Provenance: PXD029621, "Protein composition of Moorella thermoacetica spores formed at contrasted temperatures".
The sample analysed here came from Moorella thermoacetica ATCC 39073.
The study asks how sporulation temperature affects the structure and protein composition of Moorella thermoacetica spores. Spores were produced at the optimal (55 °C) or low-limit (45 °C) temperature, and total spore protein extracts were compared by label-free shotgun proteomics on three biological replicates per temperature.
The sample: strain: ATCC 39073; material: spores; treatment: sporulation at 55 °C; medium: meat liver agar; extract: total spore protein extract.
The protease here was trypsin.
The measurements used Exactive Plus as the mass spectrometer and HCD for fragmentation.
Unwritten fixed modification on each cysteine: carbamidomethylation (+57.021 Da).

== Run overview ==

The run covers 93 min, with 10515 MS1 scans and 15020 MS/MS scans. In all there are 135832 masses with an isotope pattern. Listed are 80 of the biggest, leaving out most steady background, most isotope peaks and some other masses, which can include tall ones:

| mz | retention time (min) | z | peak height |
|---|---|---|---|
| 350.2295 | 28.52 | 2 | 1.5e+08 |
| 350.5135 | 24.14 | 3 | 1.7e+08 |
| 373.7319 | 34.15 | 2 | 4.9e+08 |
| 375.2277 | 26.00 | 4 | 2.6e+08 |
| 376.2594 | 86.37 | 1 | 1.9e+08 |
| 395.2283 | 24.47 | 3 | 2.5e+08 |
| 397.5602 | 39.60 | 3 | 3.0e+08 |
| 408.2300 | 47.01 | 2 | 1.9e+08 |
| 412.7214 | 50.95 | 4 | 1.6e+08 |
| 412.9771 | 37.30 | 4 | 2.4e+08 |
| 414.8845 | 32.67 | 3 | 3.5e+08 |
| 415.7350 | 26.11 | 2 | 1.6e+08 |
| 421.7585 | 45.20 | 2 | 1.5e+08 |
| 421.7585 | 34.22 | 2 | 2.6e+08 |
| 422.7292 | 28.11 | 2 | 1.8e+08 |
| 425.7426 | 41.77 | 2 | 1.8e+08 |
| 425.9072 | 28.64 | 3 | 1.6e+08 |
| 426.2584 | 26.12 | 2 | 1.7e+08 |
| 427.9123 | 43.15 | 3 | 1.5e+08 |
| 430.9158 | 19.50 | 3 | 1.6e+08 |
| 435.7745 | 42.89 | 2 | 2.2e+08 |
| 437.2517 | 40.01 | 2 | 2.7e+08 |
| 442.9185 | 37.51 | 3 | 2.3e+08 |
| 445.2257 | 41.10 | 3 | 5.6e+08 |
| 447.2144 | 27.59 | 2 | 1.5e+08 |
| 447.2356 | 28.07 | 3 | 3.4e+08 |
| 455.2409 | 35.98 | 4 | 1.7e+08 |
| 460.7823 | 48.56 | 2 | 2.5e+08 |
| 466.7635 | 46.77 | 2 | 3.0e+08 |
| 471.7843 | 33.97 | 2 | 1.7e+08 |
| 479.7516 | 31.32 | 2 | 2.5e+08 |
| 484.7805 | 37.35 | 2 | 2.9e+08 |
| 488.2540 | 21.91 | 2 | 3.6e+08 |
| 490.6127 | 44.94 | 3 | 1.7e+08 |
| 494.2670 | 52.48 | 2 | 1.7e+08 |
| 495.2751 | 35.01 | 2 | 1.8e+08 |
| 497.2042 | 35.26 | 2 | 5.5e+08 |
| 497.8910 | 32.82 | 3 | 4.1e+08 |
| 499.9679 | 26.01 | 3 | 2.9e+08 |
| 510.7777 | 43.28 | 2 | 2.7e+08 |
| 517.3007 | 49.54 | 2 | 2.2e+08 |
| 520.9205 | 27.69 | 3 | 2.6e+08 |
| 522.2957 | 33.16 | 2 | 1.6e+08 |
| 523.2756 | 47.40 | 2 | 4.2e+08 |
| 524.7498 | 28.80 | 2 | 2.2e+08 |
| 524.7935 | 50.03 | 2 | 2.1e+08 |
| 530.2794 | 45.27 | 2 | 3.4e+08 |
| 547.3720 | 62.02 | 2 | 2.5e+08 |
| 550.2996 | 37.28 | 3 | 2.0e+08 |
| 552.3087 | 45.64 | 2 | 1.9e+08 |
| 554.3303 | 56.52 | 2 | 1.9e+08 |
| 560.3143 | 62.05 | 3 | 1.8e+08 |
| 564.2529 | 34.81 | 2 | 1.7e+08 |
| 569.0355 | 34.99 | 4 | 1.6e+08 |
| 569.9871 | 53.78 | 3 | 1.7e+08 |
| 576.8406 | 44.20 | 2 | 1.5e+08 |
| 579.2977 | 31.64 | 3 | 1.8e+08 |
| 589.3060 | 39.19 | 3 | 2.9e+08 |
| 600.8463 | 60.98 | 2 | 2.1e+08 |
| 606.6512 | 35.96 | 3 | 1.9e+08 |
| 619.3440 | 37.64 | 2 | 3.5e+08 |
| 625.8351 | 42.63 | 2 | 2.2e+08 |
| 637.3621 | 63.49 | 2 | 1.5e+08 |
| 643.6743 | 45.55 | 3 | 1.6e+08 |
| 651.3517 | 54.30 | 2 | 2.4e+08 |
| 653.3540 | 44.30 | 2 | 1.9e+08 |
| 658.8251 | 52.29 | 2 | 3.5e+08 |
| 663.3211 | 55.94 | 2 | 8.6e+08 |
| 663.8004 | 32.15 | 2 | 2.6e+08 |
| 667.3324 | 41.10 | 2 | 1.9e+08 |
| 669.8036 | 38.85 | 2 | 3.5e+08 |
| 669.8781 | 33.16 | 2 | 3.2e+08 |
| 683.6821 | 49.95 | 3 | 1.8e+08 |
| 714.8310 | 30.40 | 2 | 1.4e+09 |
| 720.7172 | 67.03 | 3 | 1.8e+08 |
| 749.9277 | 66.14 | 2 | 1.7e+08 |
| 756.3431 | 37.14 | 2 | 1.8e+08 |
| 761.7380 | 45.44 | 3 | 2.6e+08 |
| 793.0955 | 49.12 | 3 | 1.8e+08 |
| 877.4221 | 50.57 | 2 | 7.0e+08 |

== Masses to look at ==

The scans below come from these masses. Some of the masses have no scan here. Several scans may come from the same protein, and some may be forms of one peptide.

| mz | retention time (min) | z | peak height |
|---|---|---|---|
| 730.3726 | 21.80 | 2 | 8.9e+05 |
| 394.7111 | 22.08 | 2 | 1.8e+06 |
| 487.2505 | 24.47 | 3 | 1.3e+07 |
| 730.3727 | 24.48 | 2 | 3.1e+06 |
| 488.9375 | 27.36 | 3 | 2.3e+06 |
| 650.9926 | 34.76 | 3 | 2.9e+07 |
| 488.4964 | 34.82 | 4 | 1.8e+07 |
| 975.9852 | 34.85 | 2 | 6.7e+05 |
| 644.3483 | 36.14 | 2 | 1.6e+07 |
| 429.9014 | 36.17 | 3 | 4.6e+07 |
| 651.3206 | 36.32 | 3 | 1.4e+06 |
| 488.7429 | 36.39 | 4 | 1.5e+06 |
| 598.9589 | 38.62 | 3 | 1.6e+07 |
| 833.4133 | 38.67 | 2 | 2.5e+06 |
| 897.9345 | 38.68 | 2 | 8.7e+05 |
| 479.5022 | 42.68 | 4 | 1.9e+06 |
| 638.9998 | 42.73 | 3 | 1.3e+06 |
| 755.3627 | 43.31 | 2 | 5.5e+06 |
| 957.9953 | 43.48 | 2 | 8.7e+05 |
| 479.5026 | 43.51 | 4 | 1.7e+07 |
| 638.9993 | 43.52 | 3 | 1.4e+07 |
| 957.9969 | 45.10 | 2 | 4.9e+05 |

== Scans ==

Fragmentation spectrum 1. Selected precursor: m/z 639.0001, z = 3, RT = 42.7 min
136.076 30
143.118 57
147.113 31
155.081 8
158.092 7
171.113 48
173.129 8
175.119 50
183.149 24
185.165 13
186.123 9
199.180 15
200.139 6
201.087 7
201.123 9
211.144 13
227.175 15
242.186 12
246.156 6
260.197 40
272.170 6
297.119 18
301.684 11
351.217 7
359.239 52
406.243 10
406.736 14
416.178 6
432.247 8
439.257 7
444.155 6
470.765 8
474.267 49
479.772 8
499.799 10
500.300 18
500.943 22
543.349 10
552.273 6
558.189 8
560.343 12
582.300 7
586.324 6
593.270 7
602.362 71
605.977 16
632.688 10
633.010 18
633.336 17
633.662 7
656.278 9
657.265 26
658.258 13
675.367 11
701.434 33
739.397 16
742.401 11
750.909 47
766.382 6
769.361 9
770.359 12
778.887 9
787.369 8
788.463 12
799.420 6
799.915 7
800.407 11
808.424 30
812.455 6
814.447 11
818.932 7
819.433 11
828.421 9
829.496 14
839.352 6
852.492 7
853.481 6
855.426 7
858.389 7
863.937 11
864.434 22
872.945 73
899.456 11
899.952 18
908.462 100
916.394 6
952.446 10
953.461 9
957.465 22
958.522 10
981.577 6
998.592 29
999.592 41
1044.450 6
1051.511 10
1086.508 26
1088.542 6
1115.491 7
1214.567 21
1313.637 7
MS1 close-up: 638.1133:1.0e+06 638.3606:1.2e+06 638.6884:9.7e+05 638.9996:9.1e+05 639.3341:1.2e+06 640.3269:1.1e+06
Candidate: VAEDGRTVEEQVKDLAR
Assignment confidence: very high
Source protein: 2-hydroxyglutaryl-CoA dehydratase, D-component (Moth_1418, Q2RIK8)
Assigned peaks: 908.462 = y16++, 872.945 = y15++, 602.362 = y5, 143.118 = a2, 359.239 = y3, 175.119 = y1, 474.267 = y4, 171.113 = b2, 750.909 = y13++, 701.434 = y6, 808.424 = y14++, 1086.508 = b10, 957.465 = b9, 864.434 = y15-NH3++, 1214.567 = b11, 899.952 = y16-NH3++, 605.977 = y16+++, 406.736 = y7-NH3++, 829.496 = y7, 301.684 = y5++, 742.401 = y13-NH3++, 863.937 = y15-H2O++, 899.456 = y16-H2O++, 958.522 = y8, 406.243 = y7-H2O++, 201.123 = TV internal, 778.887 = b14++, 828.421 = b8, 470.765 = y8-H2O++, 173.129 = TV-CO internal, 479.772 = y8++, 582.300 = y15+++, 201.087 = AE internal, 799.915 = y14-NH3++, 158.092 = y1-NH3, 1313.637 = b12, 351.217 = y6++, 799.420 = y14-H2O++, 246.156 = y2, 812.455 = y7-NH3

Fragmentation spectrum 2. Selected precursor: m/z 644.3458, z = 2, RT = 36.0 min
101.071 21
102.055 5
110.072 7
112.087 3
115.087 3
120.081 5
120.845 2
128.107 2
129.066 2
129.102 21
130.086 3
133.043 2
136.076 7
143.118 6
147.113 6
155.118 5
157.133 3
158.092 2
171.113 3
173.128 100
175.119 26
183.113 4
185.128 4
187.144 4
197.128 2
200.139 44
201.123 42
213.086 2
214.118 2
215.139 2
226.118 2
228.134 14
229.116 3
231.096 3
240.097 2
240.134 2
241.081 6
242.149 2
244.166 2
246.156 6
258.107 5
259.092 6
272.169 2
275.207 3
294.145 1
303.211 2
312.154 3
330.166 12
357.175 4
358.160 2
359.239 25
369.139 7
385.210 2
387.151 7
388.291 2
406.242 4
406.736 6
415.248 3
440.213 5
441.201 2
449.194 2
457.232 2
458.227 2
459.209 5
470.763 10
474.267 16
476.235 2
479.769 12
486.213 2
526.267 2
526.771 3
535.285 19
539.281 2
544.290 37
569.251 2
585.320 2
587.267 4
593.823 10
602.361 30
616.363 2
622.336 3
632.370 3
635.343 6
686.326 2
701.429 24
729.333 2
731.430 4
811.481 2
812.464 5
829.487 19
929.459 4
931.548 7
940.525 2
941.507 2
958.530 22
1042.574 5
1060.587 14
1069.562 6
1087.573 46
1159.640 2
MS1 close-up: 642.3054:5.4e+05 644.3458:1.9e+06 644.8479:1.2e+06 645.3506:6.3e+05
Against scan 1, the neutral mass is about 627.30 Da lighter. The peaks in common include that scan's y2, y3, y4, y5, y6, y7, y8 and y8++. Moved by the same mass: that scan's b8 to 201.123 (b2 here), b9 to 330.166 (b3 here), b10 to 459.209 (b4 here), b11 to 587.267 (b5 here).
Candidate: TVEEQVKDLAR
Assignment confidence: very high
Source protein: 2-hydroxyglutaryl-CoA dehydratase, D-component (Moth_1418, Q2RIK8)
Assigned peaks: 173.128 = a2, 1087.573 = y9, 200.139 = QV-CO internal, 201.123 = b2, 544.290 = y9++, 602.361 = y5, 175.119 = y1, 359.239 = y3, 701.429 = y6, 958.530 = y8, 101.071 = imm. Q, 535.285 = y9-H2O++, 829.487 = y7, 474.267 = y4, 228.134 = QV internal, 330.166 = b3, 479.769 = y8++, 470.763 = y8-H2O++, 593.823 = y10++, 369.139 = EEQ-H2O internal, 387.151 = EEQ internal, 635.343 = precursor-H2O++, 259.092 = EE internal, 406.736 = y7-NH3++, 241.081 = EE-H2O internal, 1069.562 = y9-H2O, 246.156 = y2, 102.055 = imm. E, 812.464 = y7-NH3, 459.209 = b4, 258.107 = EQ internal, 183.113 = b2-H2O, 929.459 = b8, 587.267 = b5, 357.175 = EQV internal, 406.242 = y7-H2O++, 185.128 = LA internal, 157.133 = LA-CO internal, 415.248 = y7++, 312.154 = b3-H2O, 231.096 = EE-CO internal, 112.087 = imm. R-NH3, 940.525 = y8-H2O, 240.097 = EQ-H2O internal, 811.481 = y7-H2O, 158.092 = y1-NH3, 569.251 = b5-H2O, 441.201 = b4-H2O, 358.160 = VEE internal, 941.507 = y8-NH3

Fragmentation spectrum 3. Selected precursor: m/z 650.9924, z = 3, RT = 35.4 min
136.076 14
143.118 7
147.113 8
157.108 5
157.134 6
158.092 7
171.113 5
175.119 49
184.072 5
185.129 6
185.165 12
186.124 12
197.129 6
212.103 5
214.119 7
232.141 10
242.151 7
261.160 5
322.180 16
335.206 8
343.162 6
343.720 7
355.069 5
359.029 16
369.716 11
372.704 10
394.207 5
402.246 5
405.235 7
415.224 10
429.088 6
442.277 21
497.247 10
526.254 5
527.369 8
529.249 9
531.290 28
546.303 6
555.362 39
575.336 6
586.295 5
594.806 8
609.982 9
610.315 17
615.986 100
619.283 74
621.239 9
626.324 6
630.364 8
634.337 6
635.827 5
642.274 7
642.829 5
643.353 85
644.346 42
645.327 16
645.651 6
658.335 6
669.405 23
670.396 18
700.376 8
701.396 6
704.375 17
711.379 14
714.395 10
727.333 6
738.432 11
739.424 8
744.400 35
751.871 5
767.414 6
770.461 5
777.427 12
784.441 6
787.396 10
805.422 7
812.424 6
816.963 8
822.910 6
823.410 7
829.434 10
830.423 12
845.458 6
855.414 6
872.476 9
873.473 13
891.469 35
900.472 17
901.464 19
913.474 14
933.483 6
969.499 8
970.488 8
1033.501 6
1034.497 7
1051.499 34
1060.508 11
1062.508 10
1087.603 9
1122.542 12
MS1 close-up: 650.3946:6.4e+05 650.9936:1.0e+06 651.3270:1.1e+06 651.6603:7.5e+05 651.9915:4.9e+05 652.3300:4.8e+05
Candidate: RLTAINCACFTPNKER
Assignment confidence: very high
Source protein: 2-hydroxyglutaryl-CoA dehydratase, D-component (Moth_1418, Q2RIK8)
Assigned peaks: 643.353 = y5, 175.119 = y1, 555.362 = b5, 891.469 = y7, 744.400 = y6, 1051.499 = y8, 669.405 = b6, 442.277 = b4, 900.472 = b8, 322.180 = y5++, 1122.542 = y9, 186.124 = b3++, 1060.508 = b9, 415.224 = b7++, 829.434 = b7, 372.704 = y6++, 872.476 = a8, 335.206 = b6++, 527.369 = a5, 158.092 = y1-NH3, 626.324 = y5-NH3, 546.303 = y4, 157.108 = y1-H2O, 526.254 = y8++

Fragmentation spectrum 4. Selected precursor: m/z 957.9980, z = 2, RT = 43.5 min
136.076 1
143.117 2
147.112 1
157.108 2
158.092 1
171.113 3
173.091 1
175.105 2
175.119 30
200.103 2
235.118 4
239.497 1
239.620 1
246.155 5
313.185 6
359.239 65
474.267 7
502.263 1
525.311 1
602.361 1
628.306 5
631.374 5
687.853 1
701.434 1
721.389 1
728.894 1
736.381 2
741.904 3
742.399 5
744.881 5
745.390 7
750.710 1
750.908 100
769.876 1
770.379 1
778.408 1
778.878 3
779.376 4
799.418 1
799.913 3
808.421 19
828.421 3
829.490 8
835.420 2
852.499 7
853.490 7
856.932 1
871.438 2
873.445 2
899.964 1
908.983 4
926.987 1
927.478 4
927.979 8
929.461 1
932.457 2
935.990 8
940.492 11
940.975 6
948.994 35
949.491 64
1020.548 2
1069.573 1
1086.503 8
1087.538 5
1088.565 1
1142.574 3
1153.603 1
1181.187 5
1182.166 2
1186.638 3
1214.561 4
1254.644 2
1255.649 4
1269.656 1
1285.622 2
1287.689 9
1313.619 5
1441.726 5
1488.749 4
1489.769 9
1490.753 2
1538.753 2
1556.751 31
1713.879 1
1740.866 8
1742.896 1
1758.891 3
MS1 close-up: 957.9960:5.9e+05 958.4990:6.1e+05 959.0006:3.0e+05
The same neutral mass as scan 1, at another charge. Recurring here: scan 1's y2, y3, y4, y5, y6, y7, y13++ and y14++.
Candidate: VAEDGRTVEEQVKDLAR
Assignment confidence: very high
Source protein: 2-hydroxyglutaryl-CoA dehydratase, D-component (Moth_1418, Q2RIK8)
Assigned peaks: 750.908 = y13++, 359.239 = y3, 949.491 = precursor-NH3++, 948.994 = precursor-H2O++, 1556.751 = b14, 175.119 = y1, 808.421 = y14++, 1287.689 = y11, 829.490 = y7, 1740.866 = b16, 1086.503 = b10, 474.267 = y4, 628.306 = b6, 1313.619 = b12, 742.399 = y13-NH3++, 1441.726 = b13, 246.155 = y2, 1214.561 = b11, 779.376 = b14++ 13C, 778.878 = b14++, 171.113 = b2, 828.421 = b8, 1186.638 = y10, 799.913 = y14-NH3++, 741.904 = y13-H2O++, 157.108 = y1-H2O, 835.420 = b15++, 1538.753 = b14-H2O, 143.117 = a2, 770.379 = b14-H2O++ 13C, 158.092 = y1-NH3, 701.434 = y6, 602.361 = y5, 769.876 = b14-H2O++, 799.418 = y14-H2O++

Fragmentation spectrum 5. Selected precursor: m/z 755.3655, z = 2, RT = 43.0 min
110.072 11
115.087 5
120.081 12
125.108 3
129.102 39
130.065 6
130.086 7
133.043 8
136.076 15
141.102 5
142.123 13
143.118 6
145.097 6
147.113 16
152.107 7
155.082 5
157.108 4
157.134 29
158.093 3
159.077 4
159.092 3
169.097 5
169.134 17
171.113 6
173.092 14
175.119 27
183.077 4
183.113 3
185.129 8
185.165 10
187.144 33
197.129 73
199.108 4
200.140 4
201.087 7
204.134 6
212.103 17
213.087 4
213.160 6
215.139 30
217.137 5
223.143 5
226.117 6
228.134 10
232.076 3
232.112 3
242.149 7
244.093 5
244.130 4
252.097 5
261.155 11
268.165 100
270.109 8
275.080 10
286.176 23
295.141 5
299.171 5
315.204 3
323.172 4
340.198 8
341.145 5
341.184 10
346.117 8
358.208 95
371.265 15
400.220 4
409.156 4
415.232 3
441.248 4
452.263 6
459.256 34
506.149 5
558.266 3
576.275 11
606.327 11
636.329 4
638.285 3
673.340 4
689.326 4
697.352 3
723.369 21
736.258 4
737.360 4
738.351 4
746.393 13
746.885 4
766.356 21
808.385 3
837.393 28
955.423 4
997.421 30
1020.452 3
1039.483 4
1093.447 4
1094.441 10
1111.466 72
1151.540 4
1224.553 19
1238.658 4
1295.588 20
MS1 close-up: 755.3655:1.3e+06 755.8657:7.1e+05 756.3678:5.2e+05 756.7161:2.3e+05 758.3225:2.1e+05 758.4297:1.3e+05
Candidate: LTAINCACFTPNK
Assignment confidence: very high
Source protein: 2-hydroxyglutaryl-CoA dehydratase, D-component (Moth_1418, Q2RIK8)
Assigned peaks: 268.165 = b3-H2O, 358.208 = y3, 197.129 = b2-H2O, 1111.466 = y9, 129.102 = y1-H2O, 459.256 = y4, 187.144 = a2, 997.421 = y8, 215.139 = b2, 157.134 = AI-CO internal, 837.393 = y7, 286.176 = b3, 766.356 = y6, 1295.588 = y11, 1224.553 = y10, 212.103 = PN internal, 147.113 = y1, 173.092 = TA internal, 120.081 = imm. F, 606.327 = y5, 261.155 = y2, 228.134 = IN internal, 341.184 = y3-NH3, 1094.441 = y9-NH3, 275.080 = NC internal, 133.043 = imm. C(cam), 346.117 = NCA internal, 185.129 = AI internal, 340.198 = y3-H2O, 130.086 = y1-NH3, 171.113 = TP-CO internal, 145.097 = TA-CO internal, 299.171 = AIN internal, 155.082 = TA-H2O internal, 506.149 = NCAC internal, 244.130 = y2-NH3, 200.140 = IN-CO internal, 1093.447 = y9-H2O, 199.108 = TP internal, 441.248 = y4-H2O, 400.220 = TAIN internal, 409.156 = CFT internal, 673.340 = b6, 232.076 = CA internal

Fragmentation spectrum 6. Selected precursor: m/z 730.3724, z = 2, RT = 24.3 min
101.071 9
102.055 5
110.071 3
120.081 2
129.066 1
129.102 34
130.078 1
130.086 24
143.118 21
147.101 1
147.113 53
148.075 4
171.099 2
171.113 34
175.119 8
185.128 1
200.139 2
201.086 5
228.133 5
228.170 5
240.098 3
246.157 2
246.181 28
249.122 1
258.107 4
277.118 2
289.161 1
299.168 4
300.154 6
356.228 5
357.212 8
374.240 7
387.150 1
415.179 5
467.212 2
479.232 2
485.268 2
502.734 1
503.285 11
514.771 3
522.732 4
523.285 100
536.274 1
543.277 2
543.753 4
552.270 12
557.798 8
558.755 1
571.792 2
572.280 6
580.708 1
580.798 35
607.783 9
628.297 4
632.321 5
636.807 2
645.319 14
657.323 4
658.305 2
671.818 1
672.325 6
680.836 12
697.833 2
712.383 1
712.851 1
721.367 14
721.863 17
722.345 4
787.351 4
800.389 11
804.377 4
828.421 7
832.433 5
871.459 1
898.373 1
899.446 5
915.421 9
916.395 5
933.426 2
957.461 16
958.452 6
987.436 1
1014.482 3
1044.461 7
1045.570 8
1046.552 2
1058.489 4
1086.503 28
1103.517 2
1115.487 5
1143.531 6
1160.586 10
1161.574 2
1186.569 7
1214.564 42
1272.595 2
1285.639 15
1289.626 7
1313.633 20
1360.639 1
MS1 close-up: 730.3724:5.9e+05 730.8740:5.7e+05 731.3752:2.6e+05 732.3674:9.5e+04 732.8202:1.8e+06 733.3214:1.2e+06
Relative to scan 1, the neutral mass is about 455.25 Da lighter. Shared peaks include scan 1's b2, b8, b9, b10, b11 and b12. Shifted by that mass, divided by the ion's charge: scan 1's y5 to 147.113 (y1 here), y6 to 246.181 (y2 here), y7 to 374.240 (y3 here), y8 to 503.285 (y4 here), y13++ to 523.285 (y9++ here).
Candidate: VAEDGRTVEEQVK
Assignment confidence: very high
Source protein: 2-hydroxyglutaryl-CoA dehydratase, D-component (Moth_1418, Q2RIK8)
Assigned peaks: 523.285 = y9++, 147.113 = y1, 1214.564 = b11, 580.798 = y10++, 129.102 = y1-H2O, 171.113 = b2, 1086.503 = b10, 246.181 = y2, 130.086 = y1-NH3, 143.118 = a2, 1313.633 = b12, 721.863 = precursor-NH3++, 957.461 = b9, 1285.639 = a12, 721.367 = precursor-H2O++, 645.319 = y11++, 680.836 = y12++, 503.285 = y4, 1160.586 = y10, 607.783 = b11++, 101.071 = imm. Q, 1045.570 = y9, 357.212 = y3-NH3, 1186.569 = a11, 828.421 = b8, 374.240 = y3, 1289.626 = y11, 300.154 = b3, 672.325 = y12-NH3++, 572.280 = y10-NH3++, 356.228 = y3-H2O, 632.321 = y5, 201.086 = AE internal, 415.179 = b4, 102.055 = imm. E, 228.133 = QV internal, 228.170 = y2-H2O, 832.433 = y7, 628.297 = b6, 543.753 = b10++, 258.107 = EQ internal, 657.323 = b12++, 514.771 = y9-NH3++, 240.098 = EQ-H2O internal, 1272.595 = y11-NH3, 485.268 = y4-H2O, 479.232 = b9++, 636.807 = y11-NH3++, 571.792 = y10-H2O++, 200.139 = QV-CO internal, 387.150 = EEQ internal

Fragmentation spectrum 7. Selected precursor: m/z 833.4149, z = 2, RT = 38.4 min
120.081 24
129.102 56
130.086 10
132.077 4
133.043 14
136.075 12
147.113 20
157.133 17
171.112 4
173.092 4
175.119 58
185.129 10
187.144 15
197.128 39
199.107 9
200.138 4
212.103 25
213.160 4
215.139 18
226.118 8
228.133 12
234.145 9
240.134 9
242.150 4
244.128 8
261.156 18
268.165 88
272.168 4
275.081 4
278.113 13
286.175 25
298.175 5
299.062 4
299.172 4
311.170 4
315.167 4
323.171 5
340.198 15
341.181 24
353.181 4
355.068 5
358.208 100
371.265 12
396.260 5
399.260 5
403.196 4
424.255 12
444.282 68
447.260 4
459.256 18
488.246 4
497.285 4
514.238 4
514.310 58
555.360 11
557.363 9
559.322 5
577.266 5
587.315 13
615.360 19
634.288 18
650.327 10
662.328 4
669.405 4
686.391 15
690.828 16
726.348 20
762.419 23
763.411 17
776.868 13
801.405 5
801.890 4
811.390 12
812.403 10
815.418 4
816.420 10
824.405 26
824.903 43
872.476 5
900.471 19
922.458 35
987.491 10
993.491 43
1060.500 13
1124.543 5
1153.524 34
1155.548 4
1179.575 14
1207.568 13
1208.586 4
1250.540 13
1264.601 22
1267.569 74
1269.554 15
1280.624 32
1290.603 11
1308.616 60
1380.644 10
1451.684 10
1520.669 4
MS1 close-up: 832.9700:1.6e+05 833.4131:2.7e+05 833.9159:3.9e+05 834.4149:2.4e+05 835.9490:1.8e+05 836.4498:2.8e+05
Candidate: no reliable match

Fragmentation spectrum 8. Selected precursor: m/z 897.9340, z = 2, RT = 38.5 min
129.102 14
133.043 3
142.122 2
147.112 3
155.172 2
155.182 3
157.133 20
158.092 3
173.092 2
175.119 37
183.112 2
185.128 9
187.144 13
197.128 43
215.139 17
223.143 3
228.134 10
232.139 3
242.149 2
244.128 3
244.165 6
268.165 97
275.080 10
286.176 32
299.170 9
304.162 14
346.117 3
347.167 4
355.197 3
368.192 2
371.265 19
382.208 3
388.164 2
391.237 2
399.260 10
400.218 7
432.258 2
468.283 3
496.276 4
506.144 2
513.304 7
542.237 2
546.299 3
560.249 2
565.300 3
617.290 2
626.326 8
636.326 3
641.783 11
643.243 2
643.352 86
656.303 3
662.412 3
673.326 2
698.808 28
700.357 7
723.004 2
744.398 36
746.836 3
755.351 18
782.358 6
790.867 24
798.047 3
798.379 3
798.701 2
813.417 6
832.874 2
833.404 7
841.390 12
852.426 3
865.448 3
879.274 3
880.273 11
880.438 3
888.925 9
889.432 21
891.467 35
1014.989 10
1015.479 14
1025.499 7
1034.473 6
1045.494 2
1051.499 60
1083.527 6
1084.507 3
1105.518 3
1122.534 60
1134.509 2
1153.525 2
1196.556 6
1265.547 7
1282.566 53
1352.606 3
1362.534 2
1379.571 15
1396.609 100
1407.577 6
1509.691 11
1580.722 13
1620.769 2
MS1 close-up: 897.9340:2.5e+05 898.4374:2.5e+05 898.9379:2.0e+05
Relative to scan 3, this peptide measures about 156.10 Da lighter. The peaks in common include scan 3's y1, y4, y5, y6, y7, y8 and y9. Moved by the same mass: scan 3's b4 to 286.176 (b3 here), b5 to 399.260 (b4 here), b6 to 513.304 (b5 here).
Candidate: LTAINCACFTPNKER
Assignment confidence: very high
Source protein: 2-hydroxyglutaryl-CoA dehydratase, D-component (Moth_1418, Q2RIK8)
Assigned peaks: 1396.609 = y11, 268.165 = b3-H2O, 643.352 = y5, 1122.534 = y9, 1051.499 = y8, 1282.566 = y10, 197.128 = b2-H2O, 175.119 = y1, 744.398 = y6, 891.467 = y7, 286.176 = b3, 698.808 = y11++, 790.867 = y13++, 157.133 = AI-CO internal, 371.265 = a4, 755.351 = y12++, 215.139 = b2, 1379.571 = y11-NH3, 304.162 = y2, 187.144 = a2, 1580.722 = y13, 841.390 = y14++, 641.783 = y10++, 1509.691 = y12, 228.134 = IN internal, 399.260 = b4, 275.080 = NC internal, 185.128 = AI internal, 299.170 = AIN internal, 888.925 = precursor-H2O++, 626.326 = y5-NH3, 513.304 = b5, 400.218 = TAIN internal, 1265.547 = y10-NH3, 782.358 = y13-NH3++, 1034.473 = y8-NH3, 496.276 = b5-NH3, 346.117 = NCA internal, 546.299 = y4, 656.303 = b6-NH3, 1105.518 = y9-NH3, 133.043 = imm. C(cam), 158.092 = y1-NH3, 746.836 = y12-NH3++, 832.874 = y14-NH3++, 388.164 = INC internal, 432.258 = y3, 1134.509 = b10-H2O, 173.092 = TA internal, 506.144 = NCAC internal

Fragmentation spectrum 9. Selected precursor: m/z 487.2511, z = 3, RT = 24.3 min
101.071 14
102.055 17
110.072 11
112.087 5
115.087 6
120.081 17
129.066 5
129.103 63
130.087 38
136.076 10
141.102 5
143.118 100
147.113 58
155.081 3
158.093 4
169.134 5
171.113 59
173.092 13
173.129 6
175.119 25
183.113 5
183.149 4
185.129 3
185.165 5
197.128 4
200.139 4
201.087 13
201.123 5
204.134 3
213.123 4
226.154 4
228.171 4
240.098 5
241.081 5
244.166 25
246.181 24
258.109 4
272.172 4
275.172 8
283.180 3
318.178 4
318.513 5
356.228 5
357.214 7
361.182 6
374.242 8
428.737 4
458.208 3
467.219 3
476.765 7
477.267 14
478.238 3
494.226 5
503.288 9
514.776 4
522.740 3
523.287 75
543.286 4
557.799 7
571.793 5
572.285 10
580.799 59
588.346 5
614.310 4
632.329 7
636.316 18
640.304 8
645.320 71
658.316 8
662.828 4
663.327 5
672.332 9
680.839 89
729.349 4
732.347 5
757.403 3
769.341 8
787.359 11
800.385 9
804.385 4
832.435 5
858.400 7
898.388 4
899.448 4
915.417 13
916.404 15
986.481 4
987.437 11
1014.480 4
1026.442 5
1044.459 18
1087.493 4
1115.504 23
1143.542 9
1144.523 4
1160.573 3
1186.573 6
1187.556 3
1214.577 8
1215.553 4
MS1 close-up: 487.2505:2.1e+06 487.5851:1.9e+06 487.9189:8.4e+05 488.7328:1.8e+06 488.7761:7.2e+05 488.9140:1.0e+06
Same neutral mass as scan 6, in a different charge state and at about the same time. The peaks in common include that scan's y4, y5, y7, y9++, y10, y10++, y11++ and y12++.
Candidate: VAEDGRTVEEQVK
Assignment confidence: very high
Source protein: 2-hydroxyglutaryl-CoA dehydratase, D-component (Moth_1418, Q2RIK8)
Assigned peaks: 143.118 = a2, 680.839 = y12++, 523.287 = y9++, 645.320 = y11++, 129.103 = y1-H2O, 580.799 = y10++, 171.113 = b2, 147.113 = y1, 130.087 = y1-NH3, 246.181 = y2, 636.316 = y11-H2O++, 102.055 = imm. E, 101.071 = imm. Q, 173.092 = AE-CO internal, 201.087 = AE internal, 572.285 = y10-NH3++, 672.332 = y12-NH3++, 1143.542 = y10-NH3, 503.288 = y4, 1214.577 = b11, 374.242 = y3, 632.329 = y5, 357.214 = y3-NH3, 1186.573 = a11, 173.129 = TV-CO internal, 240.098 = EQ-H2O internal, 832.435 = y7, 201.123 = TV internal, 183.113 = TV-H2O internal, 356.228 = y3-H2O, 571.793 = y10-H2O++, 112.087 = imm. R-NH3, 729.349 = b7, 228.171 = y2-H2O, 258.109 = EQ internal, 514.776 = y9-NH3++, 614.310 = y5-H2O, 1160.573 = y10

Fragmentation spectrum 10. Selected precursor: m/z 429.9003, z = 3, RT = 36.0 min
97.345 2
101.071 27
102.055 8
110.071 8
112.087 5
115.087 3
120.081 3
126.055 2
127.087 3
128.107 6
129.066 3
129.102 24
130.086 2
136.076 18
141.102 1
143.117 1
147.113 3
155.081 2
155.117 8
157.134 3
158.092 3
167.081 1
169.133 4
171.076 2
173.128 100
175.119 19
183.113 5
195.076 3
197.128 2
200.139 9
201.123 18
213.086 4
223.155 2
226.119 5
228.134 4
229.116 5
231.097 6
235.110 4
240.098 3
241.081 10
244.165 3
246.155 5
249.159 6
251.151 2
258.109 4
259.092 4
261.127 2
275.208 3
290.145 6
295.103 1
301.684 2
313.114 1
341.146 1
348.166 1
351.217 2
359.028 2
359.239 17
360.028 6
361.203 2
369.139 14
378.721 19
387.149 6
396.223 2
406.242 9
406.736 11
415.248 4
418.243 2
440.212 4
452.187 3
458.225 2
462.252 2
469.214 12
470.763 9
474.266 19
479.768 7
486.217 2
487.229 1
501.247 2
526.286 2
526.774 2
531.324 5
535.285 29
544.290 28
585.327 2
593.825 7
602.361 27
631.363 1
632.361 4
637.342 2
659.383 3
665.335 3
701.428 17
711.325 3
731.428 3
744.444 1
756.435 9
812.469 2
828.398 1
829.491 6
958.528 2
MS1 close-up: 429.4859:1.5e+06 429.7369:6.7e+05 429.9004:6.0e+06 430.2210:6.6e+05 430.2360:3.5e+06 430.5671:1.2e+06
The same neutral mass as scan 2, in a different charge state and at about the same time. Shared peaks include scan 2's y5, y6, y7, y7++, y8, y8++, y9++ and y10++.
Candidate: TVEEQVKDLAR
Assignment confidence: very high
Source protein: 2-hydroxyglutaryl-CoA dehydratase, D-component (Moth_1418, Q2RIK8)
Assigned peaks: 173.128 = a2, 535.285 = y9-H2O++, 544.290 = y9++, 101.071 = imm. Q, 602.361 = y5, 175.119 = y1, 474.266 = y4, 201.123 = b2, 359.239 = y3, 701.428 = y6, 369.139 = EEQ-H2O internal, 406.736 = y7-NH3++, 241.081 = EE-H2O internal, 200.139 = QV-CO internal, 406.242 = y7-H2O++, 470.763 = y8-H2O++, 102.055 = imm. E, 479.768 = y8++, 593.825 = y10++, 829.491 = y7, 387.149 = EEQ internal, 231.097 = EE-CO internal, 112.087 = imm. R-NH3, 229.116 = VE internal, 183.113 = b2-H2O, 246.155 = y2, 258.109 = EQ internal, 259.092 = EE internal, 415.248 = y7++, 228.134 = QV internal, 240.098 = EQ-H2O internal, 158.092 = y1-NH3, 486.217 = VEEQ internal, 958.528 = y8, 812.469 = y7-NH3, 301.684 = y5++, 351.217 = y6++

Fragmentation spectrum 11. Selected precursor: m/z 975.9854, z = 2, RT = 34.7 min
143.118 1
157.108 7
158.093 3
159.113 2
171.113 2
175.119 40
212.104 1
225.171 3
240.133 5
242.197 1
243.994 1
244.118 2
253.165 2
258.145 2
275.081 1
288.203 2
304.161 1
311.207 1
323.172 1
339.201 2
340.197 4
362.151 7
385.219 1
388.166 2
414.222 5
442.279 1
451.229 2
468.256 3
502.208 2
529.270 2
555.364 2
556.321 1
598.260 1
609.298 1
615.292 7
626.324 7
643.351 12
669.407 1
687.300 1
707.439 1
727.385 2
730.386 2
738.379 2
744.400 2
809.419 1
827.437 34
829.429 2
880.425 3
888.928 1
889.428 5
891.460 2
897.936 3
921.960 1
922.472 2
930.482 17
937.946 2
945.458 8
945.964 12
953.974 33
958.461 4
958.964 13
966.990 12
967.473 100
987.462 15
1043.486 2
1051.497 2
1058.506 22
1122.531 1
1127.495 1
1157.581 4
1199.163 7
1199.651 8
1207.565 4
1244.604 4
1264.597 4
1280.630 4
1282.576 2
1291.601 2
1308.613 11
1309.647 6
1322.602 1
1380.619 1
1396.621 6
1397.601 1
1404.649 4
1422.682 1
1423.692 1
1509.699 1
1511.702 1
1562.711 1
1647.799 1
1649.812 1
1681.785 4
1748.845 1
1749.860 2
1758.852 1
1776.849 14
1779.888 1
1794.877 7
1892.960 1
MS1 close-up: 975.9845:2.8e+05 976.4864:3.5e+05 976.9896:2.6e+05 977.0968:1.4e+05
Same neutral mass as scan 3, in a different charge state. Shared peaks include that scan's b6, b7, y1, y5, y6, y7, y8 and y9.
Candidate: RLTAINCACFTPNKER
Assignment confidence: very high
Source protein: 2-hydroxyglutaryl-CoA dehydratase, D-component (Moth_1418, Q2RIK8)
Assigned peaks: 967.473 = precursor-NH3++, 175.119 = y1, 1776.849 = b15, 643.351 = y5, 966.990 = precursor-H2O++, 1308.613 = b11, 626.324 = y5-NH3, 157.108 = y1-H2O, 1794.877 = y15, 1396.621 = y11, 240.133 = KE-H2O internal, 889.428 = y15-NH3++, 1681.785 = y14, 340.197 = PNK internal, 1280.630 = a11, 1207.565 = b10, 897.936 = y15++, 880.425 = b15-NH3++, 158.093 = y1-NH3, 388.166 = INC internal, 744.400 = y6, 1282.576 = y10, 1749.860 = a15 13C, 555.364 = b5, 1291.601 = b11-NH3, 253.165 = b2-NH3, 891.460 = y7, 529.270 = y4-NH3, 1043.486 = b9-NH3, 727.385 = y6-NH3, 829.429 = b7, 1051.497 = y8, 258.145 = KE internal, 275.081 = NC internal, 242.197 = a2, 888.928 = b15++, 1509.699 = y12, 669.407 = b6, 1647.799 = b14, 212.104 = PN internal, 1122.531 = y9, 1758.852 = b15-H2O, 1748.845 = a15, 304.161 = y2, 442.279 = b4, 1562.711 = y13-H2O

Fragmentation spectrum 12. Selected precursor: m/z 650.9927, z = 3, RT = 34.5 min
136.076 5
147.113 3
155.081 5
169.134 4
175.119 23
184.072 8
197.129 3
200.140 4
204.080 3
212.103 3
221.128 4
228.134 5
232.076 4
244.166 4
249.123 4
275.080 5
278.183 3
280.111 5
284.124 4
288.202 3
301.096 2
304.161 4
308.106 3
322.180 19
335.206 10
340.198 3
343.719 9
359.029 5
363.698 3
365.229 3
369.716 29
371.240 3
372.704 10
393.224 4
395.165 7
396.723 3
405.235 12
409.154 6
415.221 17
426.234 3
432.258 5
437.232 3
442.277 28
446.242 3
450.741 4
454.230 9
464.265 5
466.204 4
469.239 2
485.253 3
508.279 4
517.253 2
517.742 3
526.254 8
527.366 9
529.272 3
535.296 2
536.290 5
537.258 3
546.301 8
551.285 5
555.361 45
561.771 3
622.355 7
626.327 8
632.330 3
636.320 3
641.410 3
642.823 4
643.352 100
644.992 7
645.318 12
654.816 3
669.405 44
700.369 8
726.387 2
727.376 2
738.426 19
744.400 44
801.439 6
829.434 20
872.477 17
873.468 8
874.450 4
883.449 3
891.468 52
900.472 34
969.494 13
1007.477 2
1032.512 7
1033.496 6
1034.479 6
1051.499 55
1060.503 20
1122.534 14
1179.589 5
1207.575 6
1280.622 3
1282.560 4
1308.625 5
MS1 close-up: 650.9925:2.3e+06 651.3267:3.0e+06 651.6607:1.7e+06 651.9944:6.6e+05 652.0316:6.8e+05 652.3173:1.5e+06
The same neutral mass as scan 11, at another charge and at about the same time. Recurring here: that scan's y1, y2, y5, y6, y7, y8, y9 and y10.
Candidate: RLTAINCACFTPNKER
Assignment confidence: very high
Source protein: 2-hydroxyglutaryl-CoA dehydratase, D-component (Moth_1418, Q2RIK8)
Assigned peaks: 643.352 = y5, 1051.499 = y8, 891.468 = y7, 555.361 = b5, 744.400 = y6, 669.405 = b6, 900.472 = b8, 442.277 = b4, 175.119 = y1, 1060.503 = b9, 829.434 = b7, 322.180 = y5++, 872.477 = a8, 415.221 = b7++, 1122.534 = y9, 645.318 = precursor-NH3+++, 372.704 = y6++, 335.206 = b6++, 527.366 = a5, 626.327 = y5-NH3, 546.301 = y4, 526.254 = y8++, 1032.512 = a9, 644.992 = precursor-H2O+++, 1034.479 = y8-NH3, 801.439 = a7, 409.154 = CFT internal, 1033.496 = y8-H2O, 1207.575 = b10, 1308.625 = b11, 432.258 = y3, 280.111 = CF-CO internal, 228.134 = IN internal, 275.080 = NC internal, 249.123 = FT internal, 304.161 = y2, 450.741 = b8++, 232.076 = CA internal, 874.450 = y7-NH3, 1282.560 = y10, 221.128 = FT-CO internal, 200.140 = IN-CO internal, 1280.622 = a11, 446.242 = y7++, 883.449 = b8-NH3, 340.198 = PNK internal, 212.103 = PN internal, 363.698 = y6-H2O++, 371.240 = b3, 278.183 = b5++, 517.742 = y8-NH3++, 308.106 = CF internal, 437.232 = y7-H2O++, 561.771 = y9++, 204.080 = CA-CO internal, 529.272 = y4-NH3, 654.816 = b11++, 641.410 = a6, 517.253 = y8-H2O++, 469.239 = PNKE internal, 727.376 = y6-NH3, 726.387 = y6-H2O

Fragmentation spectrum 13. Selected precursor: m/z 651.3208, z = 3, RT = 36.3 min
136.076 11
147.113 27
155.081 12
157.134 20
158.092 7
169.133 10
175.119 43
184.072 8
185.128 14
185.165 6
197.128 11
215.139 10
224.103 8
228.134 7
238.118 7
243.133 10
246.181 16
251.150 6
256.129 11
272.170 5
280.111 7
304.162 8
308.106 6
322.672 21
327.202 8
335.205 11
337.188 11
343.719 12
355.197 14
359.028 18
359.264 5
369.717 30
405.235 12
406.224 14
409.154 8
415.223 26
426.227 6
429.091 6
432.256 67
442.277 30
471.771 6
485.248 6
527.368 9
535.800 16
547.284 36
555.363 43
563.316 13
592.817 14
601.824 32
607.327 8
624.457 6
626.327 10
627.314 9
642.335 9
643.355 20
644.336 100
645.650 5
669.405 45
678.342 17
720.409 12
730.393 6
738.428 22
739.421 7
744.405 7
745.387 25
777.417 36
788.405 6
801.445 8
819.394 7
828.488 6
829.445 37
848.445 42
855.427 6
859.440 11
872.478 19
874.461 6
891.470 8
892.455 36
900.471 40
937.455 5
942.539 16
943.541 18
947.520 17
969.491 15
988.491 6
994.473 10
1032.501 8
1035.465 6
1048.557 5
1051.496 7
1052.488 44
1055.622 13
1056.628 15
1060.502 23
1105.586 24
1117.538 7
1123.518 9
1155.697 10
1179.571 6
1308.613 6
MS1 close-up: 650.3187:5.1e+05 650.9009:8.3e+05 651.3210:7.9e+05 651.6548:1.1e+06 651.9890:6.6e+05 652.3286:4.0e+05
Against scan 12, this peptide measures about 0.98 Da heavier. The peaks in common include that scan's b6++, b7++, b8, b9, b11, y1, y2 and y3. Shifted by that mass, divided by the ion's charge: scan 12's y4 to 547.284, y5 to 644.336, y5++ to 322.672, y6 to 745.387, y7 to 892.455.
Candidate: RLTAINCACFTPN[Deamidated]KER
Assignment confidence: high
Source protein: 2-hydroxyglutaryl-CoA dehydratase, D-component (Moth_1418, Q2RIK8)
Assigned peaks: 644.336 = y5, 432.256 = y3, 669.405 = b6, 1052.488 = y8, 555.363 = b5, 175.119 = y1, 900.471 = b8, 547.284 = y4, 892.455 = y7, 442.277 = b4, 415.223 = b7++, 745.387 = y6, 1060.502 = b9, 322.672 = y5++, 157.134 = AI-CO internal, 872.478 = a8, 185.128 = AI internal, 197.128 = LT-H2O internal, 335.205 = b6++, 626.327 = y5-H2O, 215.139 = LT internal, 527.368 = a5, 627.314 = y5-NH3, 1123.518 = y9, 409.154 = CFT internal, 304.162 = y2, 280.111 = CF-CO internal, 158.092 = y1-NH3, 228.134 = IN internal, 308.106 = CF internal, 1308.613 = b11, 1035.465 = y8-NH3, 645.650 = precursor-NH3+++

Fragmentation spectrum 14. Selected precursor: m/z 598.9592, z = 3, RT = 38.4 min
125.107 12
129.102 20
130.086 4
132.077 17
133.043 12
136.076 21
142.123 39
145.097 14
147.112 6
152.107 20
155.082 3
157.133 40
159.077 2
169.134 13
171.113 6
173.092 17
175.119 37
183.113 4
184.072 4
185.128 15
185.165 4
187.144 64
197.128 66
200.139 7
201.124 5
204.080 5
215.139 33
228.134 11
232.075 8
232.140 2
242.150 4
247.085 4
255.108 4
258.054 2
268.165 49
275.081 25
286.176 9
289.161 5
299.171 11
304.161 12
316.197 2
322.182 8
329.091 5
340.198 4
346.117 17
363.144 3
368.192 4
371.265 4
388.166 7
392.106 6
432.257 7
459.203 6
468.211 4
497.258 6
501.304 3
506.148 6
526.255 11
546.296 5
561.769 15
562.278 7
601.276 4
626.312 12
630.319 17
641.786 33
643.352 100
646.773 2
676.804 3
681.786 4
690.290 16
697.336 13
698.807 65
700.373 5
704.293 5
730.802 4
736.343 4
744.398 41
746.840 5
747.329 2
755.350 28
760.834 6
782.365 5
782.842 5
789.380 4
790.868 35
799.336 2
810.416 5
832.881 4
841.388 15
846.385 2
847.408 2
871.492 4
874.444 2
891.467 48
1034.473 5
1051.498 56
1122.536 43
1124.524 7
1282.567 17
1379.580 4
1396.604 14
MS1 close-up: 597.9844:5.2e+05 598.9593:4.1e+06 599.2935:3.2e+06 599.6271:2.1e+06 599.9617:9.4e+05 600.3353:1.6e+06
Same neutral mass as scan 8, at another charge and at about the same time. Recurring here: scan 8's y9, y10, y10++, y11, y11++, y12++, y13++ and y14++.
Candidate: LTAINCACFTPNKER
Assignment confidence: very high
Source protein: 2-hydroxyglutaryl-CoA dehydratase, D-component (Moth_1418, Q2RIK8)
Assigned peaks: 643.352 = y5, 197.128 = b2-H2O, 698.807 = y11++, 187.144 = a2, 1051.498 = y8, 268.165 = b3-H2O, 891.467 = y7, 1122.536 = y9, 744.398 = y6, 157.133 = AI-CO internal, 175.119 = y1, 790.868 = y13++, 215.139 = b2, 641.786 = y10++, 755.350 = y12++, 275.081 = NC internal, 173.092 = TA internal, 346.117 = NCA internal, 1282.567 = y10, 690.290 = y11-NH3++, 841.388 = y14++, 185.128 = AI internal, 561.769 = y9++, 1396.604 = y11, 145.097 = TA-CO internal, 133.043 = imm. C(cam), 304.161 = y2, 526.255 = y8++, 228.134 = IN internal, 299.171 = AIN internal, 286.176 = b3, 232.075 = CA internal, 322.182 = y5++, 200.139 = IN-CO internal, 432.257 = y3, 388.166 = INC internal, 506.148 = NCAC internal, 392.106 = CAC internal, 459.203 = AINC internal, 746.840 = y12-NH3++, 546.296 = y4, 1034.473 = y8-NH3, 204.080 = CA-CO internal, 340.198 = PNK internal, 832.881 = y14-NH3++, 1379.580 = y11-NH3, 247.085 = NC-CO internal, 155.082 = TA-H2O internal, 874.444 = y7-NH3

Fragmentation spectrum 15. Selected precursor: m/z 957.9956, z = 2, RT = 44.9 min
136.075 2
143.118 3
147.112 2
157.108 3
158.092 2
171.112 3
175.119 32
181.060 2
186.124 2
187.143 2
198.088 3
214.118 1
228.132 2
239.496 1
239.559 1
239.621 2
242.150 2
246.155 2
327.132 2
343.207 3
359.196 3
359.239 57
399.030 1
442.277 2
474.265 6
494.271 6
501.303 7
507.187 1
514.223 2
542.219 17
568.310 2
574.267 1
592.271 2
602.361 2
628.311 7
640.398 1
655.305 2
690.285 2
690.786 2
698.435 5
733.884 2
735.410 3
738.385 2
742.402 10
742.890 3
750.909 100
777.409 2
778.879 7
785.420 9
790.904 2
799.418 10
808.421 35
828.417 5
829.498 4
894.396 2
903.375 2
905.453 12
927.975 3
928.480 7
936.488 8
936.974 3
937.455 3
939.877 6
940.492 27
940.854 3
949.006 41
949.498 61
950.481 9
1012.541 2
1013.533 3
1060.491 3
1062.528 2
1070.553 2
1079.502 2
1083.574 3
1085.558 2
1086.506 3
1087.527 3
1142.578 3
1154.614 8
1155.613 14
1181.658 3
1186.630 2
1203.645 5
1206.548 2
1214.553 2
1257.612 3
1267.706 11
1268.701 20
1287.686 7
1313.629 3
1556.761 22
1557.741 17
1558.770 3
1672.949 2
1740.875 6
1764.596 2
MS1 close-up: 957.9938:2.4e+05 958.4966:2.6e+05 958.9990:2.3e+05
Same neutral mass as scan 1, in a different charge state, but 2 min later. Recurring here: that scan's b14++, y1, y2, y3, y4, y5, y13++ and y14++.
Candidate: VAEDGRTVEEQVKDLAR
Assignment confidence: very high
Source protein: 2-hydroxyglutaryl-CoA dehydratase, D-component (Moth_1418, Q2RIK8)
Assigned peaks: 750.909 = y13++, 359.239 = y3, 808.421 = y14++, 175.119 = y1, 1556.761 = b14, 742.402 = y13-NH3++, 799.418 = y14-H2O++, 1287.686 = y11, 778.879 = b14++, 628.311 = b6, 474.265 = y4, 1740.875 = b16, 828.417 = b8, 157.108 = y1-H2O, 143.118 = a2, 1313.629 = b12, 171.112 = b2, 1086.506 = b10, 1186.630 = y10, 246.155 = y2, 1214.553 = b11, 1070.553 = y9-NH3, 158.092 = y1-NH3, 602.361 = y5, 228.132 = QV internal

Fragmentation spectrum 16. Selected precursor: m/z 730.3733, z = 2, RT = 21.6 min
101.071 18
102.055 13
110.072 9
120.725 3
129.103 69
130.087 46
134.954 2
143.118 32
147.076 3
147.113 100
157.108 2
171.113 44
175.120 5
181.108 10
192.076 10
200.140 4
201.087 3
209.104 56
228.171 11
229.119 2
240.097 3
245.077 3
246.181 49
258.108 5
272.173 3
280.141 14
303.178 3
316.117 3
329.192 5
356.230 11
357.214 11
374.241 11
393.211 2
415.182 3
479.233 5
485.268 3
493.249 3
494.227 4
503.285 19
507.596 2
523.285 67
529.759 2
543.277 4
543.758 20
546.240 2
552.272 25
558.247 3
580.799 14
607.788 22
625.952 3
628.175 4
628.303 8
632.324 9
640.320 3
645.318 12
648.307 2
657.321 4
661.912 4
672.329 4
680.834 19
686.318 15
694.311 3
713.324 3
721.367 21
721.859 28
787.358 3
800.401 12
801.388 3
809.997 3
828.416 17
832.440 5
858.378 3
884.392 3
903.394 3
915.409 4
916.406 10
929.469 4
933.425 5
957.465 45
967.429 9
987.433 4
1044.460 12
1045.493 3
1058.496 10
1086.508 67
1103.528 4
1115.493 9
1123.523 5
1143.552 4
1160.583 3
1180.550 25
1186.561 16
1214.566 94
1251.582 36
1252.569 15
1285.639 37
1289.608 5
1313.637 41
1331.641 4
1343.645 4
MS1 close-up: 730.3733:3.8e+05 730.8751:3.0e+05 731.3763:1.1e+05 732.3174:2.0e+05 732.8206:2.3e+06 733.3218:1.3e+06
The same neutral mass as scan 9, at another charge, but 3 min earlier. Recurring here: that scan's y4, y5, y7, y9++, y10, y10++, y11++ and y12++.
Candidate: VAEDGRTVEEQVK
Assignment confidence: very high
Source protein: 2-hydroxyglutaryl-CoA dehydratase, D-component (Moth_1418, Q2RIK8)
Assigned peaks: 147.113 = y1, 1214.566 = b11, 129.103 = y1-H2O, 523.285 = y9++, 1086.508 = b10, 246.181 = y2, 130.087 = y1-NH3, 957.465 = b9, 171.113 = b2, 1313.637 = b12, 1285.639 = a12, 143.118 = a2, 721.859 = precursor-NH3++, 607.788 = b11++, 721.367 = precursor-H2O++, 543.758 = b10++, 680.834 = y12++, 503.285 = y4, 101.071 = imm. Q, 828.416 = b8, 580.799 = y10++, 102.055 = imm. E, 645.318 = y11++, 228.171 = y2-H2O, 374.241 = y3, 357.214 = y3-NH3, 356.230 = y3-H2O, 632.324 = y5, 628.303 = b6, 258.108 = EQ internal, 832.440 = y7, 479.233 = b9++, 1143.552 = y10-NH3, 657.321 = b12++, 672.329 = y12-NH3++, 929.469 = a9, 1343.645 = y12-NH3, 485.268 = y4-H2O, 201.087 = AE internal, 245.077 = ED internal, 1160.583 = y10, 415.182 = b4, 240.097 = EQ-H2O internal, 229.119 = VE internal, 648.307 = b12-H2O++

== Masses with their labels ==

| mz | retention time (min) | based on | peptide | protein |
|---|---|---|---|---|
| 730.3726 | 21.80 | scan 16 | VAEDGRTVEEQVK | 2-hydroxyglutaryl-CoA dehydratase, D-component (Q2RIK8) |
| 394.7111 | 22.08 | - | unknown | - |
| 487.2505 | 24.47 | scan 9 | VAEDGRTVEEQVK | 2-hydroxyglutaryl-CoA dehydratase, D-component (Q2RIK8) |
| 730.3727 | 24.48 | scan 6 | VAEDGRTVEEQVK | 2-hydroxyglutaryl-CoA dehydratase, D-component (Q2RIK8) |
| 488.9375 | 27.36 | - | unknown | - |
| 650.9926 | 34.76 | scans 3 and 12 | RLTAINCACFTPNKER | 2-hydroxyglutaryl-CoA dehydratase, D-component (Q2RIK8) |
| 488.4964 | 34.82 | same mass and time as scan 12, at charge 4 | RLTAINCACFTPNKER | 2-hydroxyglutaryl-CoA dehydratase, D-component (Q2RIK8) |
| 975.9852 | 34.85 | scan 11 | RLTAINCACFTPNKER | 2-hydroxyglutaryl-CoA dehydratase, D-component (Q2RIK8) |
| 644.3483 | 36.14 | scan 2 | TVEEQVKDLAR | 2-hydroxyglutaryl-CoA dehydratase, D-component (Q2RIK8) |
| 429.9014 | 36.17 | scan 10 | TVEEQVKDLAR | 2-hydroxyglutaryl-CoA dehydratase, D-component (Q2RIK8) |
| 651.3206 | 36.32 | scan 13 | RLTAINCACFTPN[Deamidated]KER | 2-hydroxyglutaryl-CoA dehydratase, D-component (Q2RIK8) |
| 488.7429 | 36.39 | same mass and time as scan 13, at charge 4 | RLTAINCACFTPN[Deamidated]KER | 2-hydroxyglutaryl-CoA dehydratase, D-component (Q2RIK8) |
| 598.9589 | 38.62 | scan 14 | LTAINCACFTPNKER | 2-hydroxyglutaryl-CoA dehydratase, D-component (Q2RIK8) |
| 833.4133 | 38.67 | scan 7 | unknown | - |
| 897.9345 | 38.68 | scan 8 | LTAINCACFTPNKER | 2-hydroxyglutaryl-CoA dehydratase, D-component (Q2RIK8) |
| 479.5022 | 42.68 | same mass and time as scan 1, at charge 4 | VAEDGRTVEEQVKDLAR | 2-hydroxyglutaryl-CoA dehydratase, D-component (Q2RIK8) |
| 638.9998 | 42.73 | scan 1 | VAEDGRTVEEQVKDLAR | 2-hydroxyglutaryl-CoA dehydratase, D-component (Q2RIK8) |
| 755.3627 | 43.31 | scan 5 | LTAINCACFTPNK | 2-hydroxyglutaryl-CoA dehydratase, D-component (Q2RIK8) |
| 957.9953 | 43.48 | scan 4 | VAEDGRTVEEQVKDLAR | 2-hydroxyglutaryl-CoA dehydratase, D-component (Q2RIK8) |
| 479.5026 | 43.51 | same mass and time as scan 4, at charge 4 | VAEDGRTVEEQVKDLAR | 2-hydroxyglutaryl-CoA dehydratase, D-component (Q2RIK8) |
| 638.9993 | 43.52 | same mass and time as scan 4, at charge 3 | VAEDGRTVEEQVKDLAR | 2-hydroxyglutaryl-CoA dehydratase, D-component (Q2RIK8) |
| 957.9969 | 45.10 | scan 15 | VAEDGRTVEEQVKDLAR | 2-hydroxyglutaryl-CoA dehydratase, D-component (Q2RIK8) |

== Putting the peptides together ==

- Scans 1, 2, 3, 4, 5, 6, 8, 9, 10, 11, 12, 13, 14, 15 and 16: 6 peptides of 2-hydroxyglutaryl-CoA dehydratase, D-component (Moth_1418, Q2RIK8). These scans cover residues 331-363 of its 436 residues.